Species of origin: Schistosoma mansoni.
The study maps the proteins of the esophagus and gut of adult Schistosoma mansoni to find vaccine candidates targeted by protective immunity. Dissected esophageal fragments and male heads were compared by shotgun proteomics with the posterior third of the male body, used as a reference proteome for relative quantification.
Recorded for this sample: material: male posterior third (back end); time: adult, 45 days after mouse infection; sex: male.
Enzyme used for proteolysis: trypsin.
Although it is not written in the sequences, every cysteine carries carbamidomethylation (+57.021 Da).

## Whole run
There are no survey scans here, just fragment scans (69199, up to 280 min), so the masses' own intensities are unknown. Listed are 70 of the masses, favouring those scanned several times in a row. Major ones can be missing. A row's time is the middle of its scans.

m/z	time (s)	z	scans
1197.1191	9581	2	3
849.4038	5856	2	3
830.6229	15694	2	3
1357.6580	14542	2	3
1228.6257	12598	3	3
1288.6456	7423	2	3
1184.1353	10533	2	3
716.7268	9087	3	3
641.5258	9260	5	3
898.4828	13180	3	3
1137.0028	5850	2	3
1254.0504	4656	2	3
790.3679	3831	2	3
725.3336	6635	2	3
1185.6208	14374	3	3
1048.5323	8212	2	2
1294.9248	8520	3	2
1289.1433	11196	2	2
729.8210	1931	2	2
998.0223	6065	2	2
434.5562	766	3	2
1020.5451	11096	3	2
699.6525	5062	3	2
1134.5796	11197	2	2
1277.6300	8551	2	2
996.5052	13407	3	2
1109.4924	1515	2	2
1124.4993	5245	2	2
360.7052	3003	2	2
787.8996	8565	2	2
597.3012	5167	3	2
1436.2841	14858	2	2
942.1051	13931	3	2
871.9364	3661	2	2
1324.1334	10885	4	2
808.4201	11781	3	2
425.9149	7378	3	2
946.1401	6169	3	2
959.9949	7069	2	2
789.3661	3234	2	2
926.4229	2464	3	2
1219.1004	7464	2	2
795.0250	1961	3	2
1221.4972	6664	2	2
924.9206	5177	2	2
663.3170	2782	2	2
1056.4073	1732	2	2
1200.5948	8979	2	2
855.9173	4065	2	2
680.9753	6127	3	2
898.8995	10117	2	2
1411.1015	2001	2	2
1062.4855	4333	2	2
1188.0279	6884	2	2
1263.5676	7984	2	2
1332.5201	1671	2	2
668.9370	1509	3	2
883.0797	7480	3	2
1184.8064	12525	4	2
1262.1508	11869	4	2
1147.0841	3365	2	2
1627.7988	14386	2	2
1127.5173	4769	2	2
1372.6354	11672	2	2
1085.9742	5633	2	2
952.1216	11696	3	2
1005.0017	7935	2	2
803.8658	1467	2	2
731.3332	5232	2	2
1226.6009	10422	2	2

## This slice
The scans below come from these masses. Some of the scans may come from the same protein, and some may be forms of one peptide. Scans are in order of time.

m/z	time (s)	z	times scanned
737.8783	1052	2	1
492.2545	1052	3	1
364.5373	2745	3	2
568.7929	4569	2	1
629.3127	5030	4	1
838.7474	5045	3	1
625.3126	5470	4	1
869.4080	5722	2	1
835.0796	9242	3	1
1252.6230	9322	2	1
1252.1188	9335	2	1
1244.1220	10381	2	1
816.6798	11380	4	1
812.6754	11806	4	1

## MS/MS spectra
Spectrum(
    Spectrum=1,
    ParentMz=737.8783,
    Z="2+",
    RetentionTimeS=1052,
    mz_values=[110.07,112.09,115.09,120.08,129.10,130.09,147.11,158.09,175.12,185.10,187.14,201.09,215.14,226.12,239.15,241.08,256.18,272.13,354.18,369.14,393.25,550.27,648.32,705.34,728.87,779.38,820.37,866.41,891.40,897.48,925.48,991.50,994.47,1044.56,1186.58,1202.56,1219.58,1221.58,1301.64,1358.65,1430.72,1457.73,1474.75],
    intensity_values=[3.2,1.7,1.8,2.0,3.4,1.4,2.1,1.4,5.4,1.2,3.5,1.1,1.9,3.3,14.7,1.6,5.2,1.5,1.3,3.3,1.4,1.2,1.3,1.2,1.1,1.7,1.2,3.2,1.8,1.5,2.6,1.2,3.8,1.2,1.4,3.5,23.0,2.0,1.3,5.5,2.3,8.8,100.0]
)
Candidates:
#1 VRPQQSTQFNNR - firm, 99%
Protein: Putative calcineurin B subunit (G4VT56)
Ion assignments:
112.09 imm. R-NH3
120.08 imm. F
158.09 y_1-NH3
175.12 y_1
239.15 b_2-NH3
256.18 b_2
272.13 y_2-NH3
354.18 int(PQQ)
550.27 y_4
728.87 prec-H2O++
779.38 y_6
866.41 y_7
925.48 b_8
994.47 y_8
1202.56 y_10-NH3
1219.58 y_10
1358.65 y_11-NH3
1474.75 prec

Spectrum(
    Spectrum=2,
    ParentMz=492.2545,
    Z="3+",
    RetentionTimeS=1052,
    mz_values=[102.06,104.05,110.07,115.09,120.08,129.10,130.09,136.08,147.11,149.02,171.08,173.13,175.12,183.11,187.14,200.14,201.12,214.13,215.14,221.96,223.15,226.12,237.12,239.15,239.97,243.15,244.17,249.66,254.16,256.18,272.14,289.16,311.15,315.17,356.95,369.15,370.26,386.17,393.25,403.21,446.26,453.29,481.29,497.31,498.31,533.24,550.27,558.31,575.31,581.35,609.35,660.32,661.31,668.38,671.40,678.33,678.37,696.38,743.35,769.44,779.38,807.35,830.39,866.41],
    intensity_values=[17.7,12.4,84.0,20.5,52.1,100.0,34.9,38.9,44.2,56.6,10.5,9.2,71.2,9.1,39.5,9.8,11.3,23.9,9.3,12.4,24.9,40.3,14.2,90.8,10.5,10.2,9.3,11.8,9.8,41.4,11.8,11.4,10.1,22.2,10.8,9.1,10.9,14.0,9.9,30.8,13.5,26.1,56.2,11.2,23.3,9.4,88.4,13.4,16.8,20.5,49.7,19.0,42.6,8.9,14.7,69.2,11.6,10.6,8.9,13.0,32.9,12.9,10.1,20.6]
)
The same neutral mass as scan 1, at another charge and at about the same time. Shared peaks include scan 1's b_2, y_1, y_4, y_6 and y_7.
Candidates:
#1 VRPQQSTQFNNR - firm, 99%
Protein: Putative calcineurin B subunit (G4VT56)
Ion assignments:
120.08 b_2-NH3++
175.12 y_1
226.12 int(PQ)
239.15 b_2-NH3
254.16 int(RP)
256.18 b_2
272.14 y_2-NH3
289.16 y_2
386.17 y_3-NH3
403.21 y_3
453.29 a_4
481.29 b_4
533.24 y_4-NH3
550.27 y_4
581.35 a_5
609.35 b_5
661.31 y_5-NH3
668.38 a_6
678.33 y_5
678.37 b_6-H2O
696.38 b_6
779.38 y_6
866.41 y_7

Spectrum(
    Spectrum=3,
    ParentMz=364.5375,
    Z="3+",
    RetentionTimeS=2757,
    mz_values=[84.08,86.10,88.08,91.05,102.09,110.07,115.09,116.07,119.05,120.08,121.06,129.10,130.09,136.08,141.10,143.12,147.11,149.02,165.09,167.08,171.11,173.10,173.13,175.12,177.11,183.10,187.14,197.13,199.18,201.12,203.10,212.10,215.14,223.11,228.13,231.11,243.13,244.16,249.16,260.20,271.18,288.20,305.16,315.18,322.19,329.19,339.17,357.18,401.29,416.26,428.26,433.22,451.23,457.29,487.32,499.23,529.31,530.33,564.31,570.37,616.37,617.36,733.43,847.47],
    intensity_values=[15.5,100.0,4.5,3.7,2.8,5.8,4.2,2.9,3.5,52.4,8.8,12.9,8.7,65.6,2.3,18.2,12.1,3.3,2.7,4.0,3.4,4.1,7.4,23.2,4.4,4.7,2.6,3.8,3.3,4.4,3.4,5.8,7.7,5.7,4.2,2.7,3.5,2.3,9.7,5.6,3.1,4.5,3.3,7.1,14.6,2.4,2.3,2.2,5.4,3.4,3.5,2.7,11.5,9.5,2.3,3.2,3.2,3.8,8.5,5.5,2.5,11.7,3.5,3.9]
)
Candidates:
#1 FPNYIGRPK - firm, 99%
Protein: Actin, putative (G4LW08)
Ion assignments:
84.08 imm. K-NH3
86.10 imm. L/I
120.08 imm. F
129.10 y_1-H2O
130.09 y_1-NH3
136.08 imm. Y
143.12 int(IG-CO)
147.11 y_1
171.11 int(IG)
212.10 int(PN)
244.16 y_2
457.29 y_4
570.37 y_5
733.43 y_6
847.47 y_7

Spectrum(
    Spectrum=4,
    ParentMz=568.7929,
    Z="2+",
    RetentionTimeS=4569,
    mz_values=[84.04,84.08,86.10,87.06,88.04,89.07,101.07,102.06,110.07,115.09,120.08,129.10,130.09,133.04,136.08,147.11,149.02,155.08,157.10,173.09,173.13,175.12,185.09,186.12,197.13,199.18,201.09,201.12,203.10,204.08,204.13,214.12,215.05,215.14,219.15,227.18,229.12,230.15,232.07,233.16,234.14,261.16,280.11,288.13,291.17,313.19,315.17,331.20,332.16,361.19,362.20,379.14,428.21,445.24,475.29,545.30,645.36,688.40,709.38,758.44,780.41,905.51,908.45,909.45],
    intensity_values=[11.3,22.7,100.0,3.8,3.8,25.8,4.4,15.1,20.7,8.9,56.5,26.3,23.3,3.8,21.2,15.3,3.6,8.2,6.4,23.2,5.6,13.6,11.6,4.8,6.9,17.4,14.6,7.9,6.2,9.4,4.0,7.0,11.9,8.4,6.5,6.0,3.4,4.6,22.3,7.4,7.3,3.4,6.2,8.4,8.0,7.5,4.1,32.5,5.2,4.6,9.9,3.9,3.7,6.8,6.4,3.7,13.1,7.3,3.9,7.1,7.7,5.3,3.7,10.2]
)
Candidates:
#1 ACFISLNPSK - firm, 99%
Protein: Actin, putative (G4LW08)
Ion assignments:
84.08 imm. K-NH3
86.10 imm. L/I
87.06 imm. N
120.08 imm. F
129.10 y_1-H2O
130.09 y_1-NH3
133.04 imm. C(cam)
147.11 y_1
157.10 int(PS-CO)
173.13 int(IS-CO)
185.09 int(PS)
201.12 int(IS)
204.08 a_2
232.07 b_2
233.16 int(FI-CO)
234.14 y_2
261.16 int(FI)
313.19 y_3-H2O
315.17 int(SLN)
331.20 y_3
379.14 b_3
428.21 y_4-NH3
445.24 y_4
645.36 y_6
758.44 y_7
905.51 y_8

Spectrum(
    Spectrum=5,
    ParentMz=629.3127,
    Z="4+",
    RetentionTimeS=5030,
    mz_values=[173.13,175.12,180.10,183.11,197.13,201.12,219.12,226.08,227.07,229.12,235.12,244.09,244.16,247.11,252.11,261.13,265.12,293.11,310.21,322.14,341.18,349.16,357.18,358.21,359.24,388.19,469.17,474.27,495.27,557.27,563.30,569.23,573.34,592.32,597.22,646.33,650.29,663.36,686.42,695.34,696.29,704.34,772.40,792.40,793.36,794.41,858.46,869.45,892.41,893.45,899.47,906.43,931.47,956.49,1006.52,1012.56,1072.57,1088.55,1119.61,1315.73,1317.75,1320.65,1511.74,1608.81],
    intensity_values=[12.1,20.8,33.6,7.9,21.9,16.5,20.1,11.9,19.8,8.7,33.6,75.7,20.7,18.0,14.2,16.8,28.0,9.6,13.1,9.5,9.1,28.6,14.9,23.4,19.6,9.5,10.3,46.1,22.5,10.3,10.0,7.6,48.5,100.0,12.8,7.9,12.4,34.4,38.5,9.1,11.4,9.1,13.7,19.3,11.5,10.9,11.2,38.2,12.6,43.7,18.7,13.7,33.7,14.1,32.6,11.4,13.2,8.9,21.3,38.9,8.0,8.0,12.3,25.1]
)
Candidates:
#1 DQLM(+15.99)VNSEEHPVLLTEAPHNPK - firm, 99%
Protein: Actin, putative (G4LW08)
Ion assignments:
197.13 int(PV)
226.08 b_2-H2O
227.07 b_2-NH3
235.12 int(HP)
244.09 b_2
244.16 y_2
252.11 int(HN)
261.13 int(LM(+15.99))
310.21 int(PVL)
341.18 y_3-NH3
349.16 int(PHN)
357.18 b_3
358.21 y_3
388.19 y_7-NH3++
495.27 y_4
592.32 y_5
646.33 y_6-NH3
663.36 y_6
792.40 y_7
893.45 y_8
899.47 y_16++
956.49 y_17++
1006.52 y_9
1119.61 y_10
1315.73 y_12

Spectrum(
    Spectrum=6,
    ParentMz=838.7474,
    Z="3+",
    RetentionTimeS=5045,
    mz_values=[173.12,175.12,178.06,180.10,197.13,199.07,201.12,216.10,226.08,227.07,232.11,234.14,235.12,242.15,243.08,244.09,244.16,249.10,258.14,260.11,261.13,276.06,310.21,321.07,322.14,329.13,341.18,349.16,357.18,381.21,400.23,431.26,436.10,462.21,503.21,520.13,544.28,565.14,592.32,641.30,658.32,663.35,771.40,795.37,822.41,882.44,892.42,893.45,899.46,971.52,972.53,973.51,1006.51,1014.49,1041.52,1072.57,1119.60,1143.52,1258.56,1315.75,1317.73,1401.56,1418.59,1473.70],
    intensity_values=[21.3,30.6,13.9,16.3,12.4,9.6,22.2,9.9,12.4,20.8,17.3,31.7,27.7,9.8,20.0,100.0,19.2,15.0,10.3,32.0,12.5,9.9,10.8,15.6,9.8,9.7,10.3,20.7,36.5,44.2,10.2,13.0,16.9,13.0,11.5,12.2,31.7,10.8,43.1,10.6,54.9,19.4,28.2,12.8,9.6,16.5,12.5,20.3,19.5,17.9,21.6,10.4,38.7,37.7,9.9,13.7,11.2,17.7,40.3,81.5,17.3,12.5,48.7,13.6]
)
Same neutral mass as scan 5, in a different charge state and at about the same time. Shared peaks include scan 5's y_2, y_5, y_6, y_8, y_9, y_10, y_12 and y_16++.
Candidates:
#1 DQLM(+15.99)VNSEEHPVLLTEAPHNPK - good, 90%
Protein: Actin, putative (G4LW08)
Ion assignments:
216.10 a_2
226.08 b_2-H2O
227.07 b_2-NH3
244.09 b_2
244.16 y_2
310.21 int(PVL)
341.18 y_3-NH3
349.16 int(PHN)
357.18 b_3
592.32 y_5
663.35 y_6
893.45 y_8
899.46 y_16++
1006.51 y_9
1119.60 y_10
1315.75 y_12
Looks chimeric with: VCCDEDQLNYFSK, 2+, precursor 839.34. Ions: y_2 234.14, b_2 260.11, y_3 381.21, y_4 544.28, y_5 658.32, y_6 771.40, y_8 1014.49, y_9 1143.52, y_11 1418.59

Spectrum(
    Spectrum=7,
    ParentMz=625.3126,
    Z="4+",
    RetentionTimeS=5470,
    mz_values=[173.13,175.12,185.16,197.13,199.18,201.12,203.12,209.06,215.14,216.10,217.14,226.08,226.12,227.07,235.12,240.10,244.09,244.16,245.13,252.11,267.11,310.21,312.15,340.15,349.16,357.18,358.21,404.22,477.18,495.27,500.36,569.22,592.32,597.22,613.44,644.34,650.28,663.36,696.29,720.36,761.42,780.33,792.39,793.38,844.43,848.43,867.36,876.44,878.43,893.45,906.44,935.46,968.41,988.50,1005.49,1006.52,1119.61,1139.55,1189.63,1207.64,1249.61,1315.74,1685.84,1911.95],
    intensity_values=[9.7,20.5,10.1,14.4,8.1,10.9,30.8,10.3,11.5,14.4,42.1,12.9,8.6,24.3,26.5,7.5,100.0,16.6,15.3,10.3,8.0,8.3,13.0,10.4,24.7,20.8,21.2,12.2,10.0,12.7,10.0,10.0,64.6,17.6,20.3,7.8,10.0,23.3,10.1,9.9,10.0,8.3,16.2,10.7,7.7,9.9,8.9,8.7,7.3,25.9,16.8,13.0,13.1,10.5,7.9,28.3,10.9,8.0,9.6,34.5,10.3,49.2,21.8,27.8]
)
Relative to scan 6, this peptide measures about 16.00 Da lighter. Shared peaks include scan 6's b_2, b_3, y_2, y_5, y_6, y_8, y_10 and y_12.
Candidates:
#1 DQLMVNSEEHPVLLTEAPHNPK - firm, 99%
Protein: Actin, putative (G4LW08)
Ion assignments:
197.13 int(PV)
215.14 int(LT)
216.10 a_2
217.14 int(LM-CO)
226.08 b_2-H2O
227.07 b_2-NH3
235.12 int(HP)
244.09 b_2
244.16 y_2
245.13 int(LM)
252.11 int(HN)
267.11 int(EH)
310.21 int(PVL)
340.15 b_3-NH3
349.16 int(PHN)
357.18 b_3
358.21 y_3
495.27 y_4
592.32 y_5
663.36 y_6
792.39 y_7
893.45 y_8
1119.61 y_10
1315.74 y_12
1911.95 y_17

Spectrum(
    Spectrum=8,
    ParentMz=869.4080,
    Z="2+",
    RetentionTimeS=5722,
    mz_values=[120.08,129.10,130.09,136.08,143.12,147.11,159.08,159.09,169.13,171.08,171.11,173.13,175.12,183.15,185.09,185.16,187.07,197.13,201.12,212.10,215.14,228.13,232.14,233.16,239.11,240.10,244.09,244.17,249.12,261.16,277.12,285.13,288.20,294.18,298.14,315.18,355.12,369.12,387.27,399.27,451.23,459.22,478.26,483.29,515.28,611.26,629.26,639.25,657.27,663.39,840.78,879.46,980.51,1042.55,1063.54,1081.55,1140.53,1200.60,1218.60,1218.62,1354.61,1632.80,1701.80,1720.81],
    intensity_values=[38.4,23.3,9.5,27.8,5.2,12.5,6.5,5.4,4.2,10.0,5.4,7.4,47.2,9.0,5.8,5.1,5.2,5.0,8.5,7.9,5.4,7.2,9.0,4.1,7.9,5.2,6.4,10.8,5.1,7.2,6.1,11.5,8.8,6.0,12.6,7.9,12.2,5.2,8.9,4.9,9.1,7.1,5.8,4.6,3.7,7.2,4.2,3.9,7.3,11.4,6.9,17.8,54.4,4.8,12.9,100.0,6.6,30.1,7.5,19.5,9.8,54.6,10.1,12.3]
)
Candidates:
#1 EGADFHTTSEFEIVR - firm, 99%
Protein: Actin, putative (G4LW08)
Ion assignments:
120.08 imm. F
159.08 a_2
175.12 y_1
187.07 b_2
239.11 int(HT)
240.10 b_3-H2O
244.09 int(GAD)
249.12 int(EF-CO)
277.12 int(EF)
285.13 int(FH)
355.12 b_4-H2O
387.27 y_3
639.25 b_6-H2O
657.27 b_6
663.39 y_5
879.46 y_7
980.51 y_8
1063.54 y_9-H2O
1081.55 y_9
1200.60 y_10-H2O
1218.62 y_10

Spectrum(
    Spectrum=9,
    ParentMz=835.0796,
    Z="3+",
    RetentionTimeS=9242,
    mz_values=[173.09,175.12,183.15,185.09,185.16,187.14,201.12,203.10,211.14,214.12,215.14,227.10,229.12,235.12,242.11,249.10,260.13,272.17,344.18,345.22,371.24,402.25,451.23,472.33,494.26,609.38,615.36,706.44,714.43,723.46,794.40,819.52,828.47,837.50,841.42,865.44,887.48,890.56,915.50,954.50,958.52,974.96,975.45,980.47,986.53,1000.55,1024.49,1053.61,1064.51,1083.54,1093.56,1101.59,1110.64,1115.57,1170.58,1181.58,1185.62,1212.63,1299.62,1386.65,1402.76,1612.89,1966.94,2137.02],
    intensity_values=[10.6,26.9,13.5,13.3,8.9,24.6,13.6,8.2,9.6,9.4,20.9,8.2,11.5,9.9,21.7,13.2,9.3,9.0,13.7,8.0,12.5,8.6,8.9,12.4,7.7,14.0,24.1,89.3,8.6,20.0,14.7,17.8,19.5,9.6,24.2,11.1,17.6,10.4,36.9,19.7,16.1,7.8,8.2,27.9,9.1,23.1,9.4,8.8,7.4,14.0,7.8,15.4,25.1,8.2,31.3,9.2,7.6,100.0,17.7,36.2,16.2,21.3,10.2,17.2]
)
Candidates:
#1 VEAM(+15.99)EALASYPLPDGSTLEIGPAR - tentative, 60%
Protein: Actin, putative (G4LW08), if the peptide is right
Ion assignments:
175.12 y_1
201.12 a_2
229.12 b_2
272.17 a_3
1000.55 y_10
1093.56 y_21-H2O++
1115.57 y_11
1212.63 y_12

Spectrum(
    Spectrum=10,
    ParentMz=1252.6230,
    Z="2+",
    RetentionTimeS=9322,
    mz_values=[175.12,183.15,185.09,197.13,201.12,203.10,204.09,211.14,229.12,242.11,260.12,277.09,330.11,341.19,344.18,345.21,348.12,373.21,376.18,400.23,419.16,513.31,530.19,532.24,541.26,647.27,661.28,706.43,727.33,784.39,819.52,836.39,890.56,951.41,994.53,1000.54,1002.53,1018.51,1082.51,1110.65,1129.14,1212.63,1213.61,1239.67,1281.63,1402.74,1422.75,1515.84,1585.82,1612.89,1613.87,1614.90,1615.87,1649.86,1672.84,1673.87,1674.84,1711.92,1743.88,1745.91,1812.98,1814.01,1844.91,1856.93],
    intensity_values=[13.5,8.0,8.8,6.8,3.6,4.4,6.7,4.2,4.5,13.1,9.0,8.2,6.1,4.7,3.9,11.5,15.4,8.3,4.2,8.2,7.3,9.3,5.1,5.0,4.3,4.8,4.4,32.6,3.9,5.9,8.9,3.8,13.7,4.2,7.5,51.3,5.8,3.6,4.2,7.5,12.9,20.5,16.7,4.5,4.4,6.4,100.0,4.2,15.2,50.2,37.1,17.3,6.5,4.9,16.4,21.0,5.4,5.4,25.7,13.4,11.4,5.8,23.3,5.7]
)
Candidates:
#1 VEAM(+15.99)EALASYPLPDGSTLEIGPAR with an M+1 precursor - good, 90%
Protein: Actin, putative (G4LW08)
Ion assignments:
175.12 y_1
201.12 a_2
229.12 b_2
330.11 int(EAM(+15.99)-H2O)
344.18 int(TLE)
348.12 int(EAM(+15.99))
400.23 y_4
419.16 int(AM(+15.99)EA)
513.31 y_5
647.27 b_6
1000.54 y_10
1212.63 y_12
1422.75 y_14
1585.82 y_15
1672.84 y_16
1743.88 y_17

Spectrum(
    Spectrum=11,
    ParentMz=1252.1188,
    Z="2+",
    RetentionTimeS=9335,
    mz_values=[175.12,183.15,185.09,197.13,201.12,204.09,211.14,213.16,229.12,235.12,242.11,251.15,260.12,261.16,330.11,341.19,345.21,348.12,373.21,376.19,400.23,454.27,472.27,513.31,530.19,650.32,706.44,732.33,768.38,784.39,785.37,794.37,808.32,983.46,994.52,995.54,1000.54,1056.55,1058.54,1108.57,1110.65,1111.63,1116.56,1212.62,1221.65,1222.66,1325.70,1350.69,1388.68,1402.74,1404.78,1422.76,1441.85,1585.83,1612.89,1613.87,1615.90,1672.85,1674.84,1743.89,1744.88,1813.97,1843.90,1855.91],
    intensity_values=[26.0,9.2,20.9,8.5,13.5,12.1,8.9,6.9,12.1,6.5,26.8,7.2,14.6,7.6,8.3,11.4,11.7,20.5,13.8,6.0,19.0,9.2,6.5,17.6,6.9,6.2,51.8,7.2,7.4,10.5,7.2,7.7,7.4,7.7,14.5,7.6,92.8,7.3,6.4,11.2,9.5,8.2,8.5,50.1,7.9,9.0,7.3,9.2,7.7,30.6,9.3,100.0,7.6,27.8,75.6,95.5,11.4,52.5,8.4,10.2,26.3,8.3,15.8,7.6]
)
Candidates:
#1 VEAM(+15.99)EALASYPLPDGSTLEIGPAR - firm, 99%
Protein: Actin, putative (G4LW08)
Ion assignments:
175.12 y_1
201.12 a_2
229.12 b_2
330.11 int(EAM(+15.99)-H2O)
348.12 int(EAM(+15.99))
400.23 y_4
513.31 y_5
1000.54 y_10
1212.62 y_12
1325.70 y_13
1388.68 b_13
1422.76 y_14
1585.83 y_15
1672.85 y_16
1743.89 y_17
1843.90 b_18-H2O

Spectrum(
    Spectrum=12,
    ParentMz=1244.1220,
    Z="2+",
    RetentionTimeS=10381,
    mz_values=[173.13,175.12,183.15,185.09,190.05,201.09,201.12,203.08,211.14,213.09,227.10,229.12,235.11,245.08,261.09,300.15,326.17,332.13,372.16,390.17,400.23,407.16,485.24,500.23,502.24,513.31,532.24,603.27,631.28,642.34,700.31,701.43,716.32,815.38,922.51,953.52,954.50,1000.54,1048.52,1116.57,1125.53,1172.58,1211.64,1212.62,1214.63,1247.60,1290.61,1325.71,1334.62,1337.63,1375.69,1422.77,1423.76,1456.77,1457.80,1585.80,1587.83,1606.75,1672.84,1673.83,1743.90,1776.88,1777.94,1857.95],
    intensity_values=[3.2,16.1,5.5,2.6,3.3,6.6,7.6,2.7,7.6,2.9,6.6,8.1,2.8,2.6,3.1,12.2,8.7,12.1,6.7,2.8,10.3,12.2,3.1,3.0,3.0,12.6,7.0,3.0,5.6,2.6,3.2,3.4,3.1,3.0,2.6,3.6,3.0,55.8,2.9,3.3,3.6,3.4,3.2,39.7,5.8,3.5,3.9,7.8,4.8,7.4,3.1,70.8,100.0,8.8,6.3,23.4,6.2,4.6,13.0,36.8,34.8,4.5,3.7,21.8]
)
Compared with scan 11, this peptide measures about 15.99 Da lighter. Shared peaks include that scan's y_4, y_5, y_10, y_12, y_13, y_14, y_16 and y_17.
Candidates:
#1 VEAMEALASYPLPDGSTLEIGPAR - firm, 99%
Protein: Actin, putative (G4LW08)
Ion assignments:
175.12 y_1
183.15 int(PL-CO)
185.09 int(PD-CO)
201.09 int(EA)
201.12 a_2
203.08 int(AM)
211.14 int(PL)
213.09 int(PD)
229.12 b_2
261.09 int(ME)
300.15 b_3
326.17 int(LPD)
332.13 int(EAM)
400.23 y_4
513.31 y_5
631.28 b_6
642.34 y_6
815.38 b_8
1000.54 y_10
1212.62 y_12
1325.71 y_13
1422.77 y_14
1423.76 y_14 isotope
1585.80 y_15
1672.84 y_16
1743.90 y_17

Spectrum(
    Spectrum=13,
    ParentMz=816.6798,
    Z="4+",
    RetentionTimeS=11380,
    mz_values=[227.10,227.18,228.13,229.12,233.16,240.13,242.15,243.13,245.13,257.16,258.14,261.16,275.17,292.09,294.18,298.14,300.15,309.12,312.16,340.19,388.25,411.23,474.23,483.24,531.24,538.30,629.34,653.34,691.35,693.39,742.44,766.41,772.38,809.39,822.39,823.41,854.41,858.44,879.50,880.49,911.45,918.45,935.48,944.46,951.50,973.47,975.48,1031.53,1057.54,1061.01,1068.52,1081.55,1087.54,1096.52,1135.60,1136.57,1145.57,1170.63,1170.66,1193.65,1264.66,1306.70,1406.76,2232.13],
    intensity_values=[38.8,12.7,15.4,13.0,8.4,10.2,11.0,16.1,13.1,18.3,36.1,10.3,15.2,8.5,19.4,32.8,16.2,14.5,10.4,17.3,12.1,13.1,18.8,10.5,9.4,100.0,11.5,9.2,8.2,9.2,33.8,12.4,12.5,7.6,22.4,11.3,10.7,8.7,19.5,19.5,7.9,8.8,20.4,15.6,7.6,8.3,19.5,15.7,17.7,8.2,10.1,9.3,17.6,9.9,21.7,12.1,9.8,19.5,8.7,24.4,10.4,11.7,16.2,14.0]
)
Candidates:
#1 APELLFRPDLM(+15.99)GQEYFGIHQVLAYAIQK - tentative, 60%
Protein: Actin, putative (G4LW08), if the peptide is right
Ion assignments:
257.16 y_2-H2O
258.14 y_2-NH3
275.17 y_2
298.14 b_3
388.25 y_3
411.23 b_4
693.39 y_6
1170.66 y_10

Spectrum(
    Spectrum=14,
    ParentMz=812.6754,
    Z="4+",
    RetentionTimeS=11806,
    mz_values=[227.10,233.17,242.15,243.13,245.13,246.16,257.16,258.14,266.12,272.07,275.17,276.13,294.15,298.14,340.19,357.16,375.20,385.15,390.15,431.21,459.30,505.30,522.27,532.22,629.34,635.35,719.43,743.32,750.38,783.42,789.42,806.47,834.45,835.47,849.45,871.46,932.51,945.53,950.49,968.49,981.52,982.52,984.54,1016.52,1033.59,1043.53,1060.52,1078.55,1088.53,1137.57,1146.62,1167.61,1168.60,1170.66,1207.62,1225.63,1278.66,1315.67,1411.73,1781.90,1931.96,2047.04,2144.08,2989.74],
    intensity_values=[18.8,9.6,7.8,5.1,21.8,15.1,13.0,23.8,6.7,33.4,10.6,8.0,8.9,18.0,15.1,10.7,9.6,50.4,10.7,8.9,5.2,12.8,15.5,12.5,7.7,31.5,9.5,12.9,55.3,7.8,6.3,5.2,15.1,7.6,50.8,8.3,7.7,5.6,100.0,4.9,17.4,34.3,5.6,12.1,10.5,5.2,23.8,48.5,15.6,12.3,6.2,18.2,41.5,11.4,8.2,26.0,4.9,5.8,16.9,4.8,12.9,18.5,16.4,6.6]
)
Candidates:
#1 APELLFRPDLMGQEYFGIHQVLAYAIQK - tentative, 60%
Protein: Actin, putative (G4LW08), if the peptide is right
Ion assignments:
257.16 y_2-H2O
258.14 y_2-NH3
275.17 y_2
298.14 b_3
459.30 y_4
806.47 y_7
1033.59 y_9
1170.66 y_10
Looks chimeric with: VLPFWFDTISASIK, 2+, precursor 812.44. Ions: y_5 505.30, y_7 719.43, y_8 834.45, y_9 981.52, y_10 1167.61, y_12 1411.73

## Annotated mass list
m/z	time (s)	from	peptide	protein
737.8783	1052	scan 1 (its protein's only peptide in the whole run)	VRPQQSTQFNNR	Putative calcineurin B subunit (G4VT56) (rests on one peptide)
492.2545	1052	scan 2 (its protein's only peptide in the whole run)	VRPQQSTQFNNR	Putative calcineurin B subunit (G4VT56) (rests on one peptide)
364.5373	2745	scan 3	FPNYIGRPK	Actin, putative (G4LW08)
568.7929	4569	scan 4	ACFISLNPSK	Actin, putative (G4LW08)
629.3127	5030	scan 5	DQLM(+15.99)VNSEEHPVLLTEAPHNPK	Actin, putative (G4LW08)
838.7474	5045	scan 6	DQLM(+15.99)VNSEEHPVLLTEAPHNPK	Actin, putative (G4LW08)
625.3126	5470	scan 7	DQLMVNSEEHPVLLTEAPHNPK	Actin, putative (G4LW08)
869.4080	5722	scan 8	EGADFHTTSEFEIVR	Actin, putative (G4LW08)
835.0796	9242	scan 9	VEAM(+15.99)EALASYPLPDGSTLEIGPAR (uncertain)	Actin, putative (G4LW08), if the peptide is right
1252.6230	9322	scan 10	VEAM(+15.99)EALASYPLPDGSTLEIGPAR with an M+1 precursor	Actin, putative (G4LW08)
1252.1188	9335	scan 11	VEAM(+15.99)EALASYPLPDGSTLEIGPAR	Actin, putative (G4LW08)
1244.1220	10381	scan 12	VEAMEALASYPLPDGSTLEIGPAR	Actin, putative (G4LW08)
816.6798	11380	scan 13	APELLFRPDLM(+15.99)GQEYFGIHQVLAYAIQK (uncertain)	Actin, putative (G4LW08), if the peptide is right
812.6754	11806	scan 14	APELLFRPDLMGQEYFGIHQVLAYAIQK (uncertain)	Actin, putative (G4LW08), if the peptide is right

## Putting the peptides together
- Scans 3, 4, 5, 6, 7, 8, 10, 11 and 12: 5 peptides of Actin, putative (G4LW08). These scans cover residues 35-43, 97-118, 201-215 and 221-254 of its 375 residues. Scans 9, 13 and 14 may belong here too.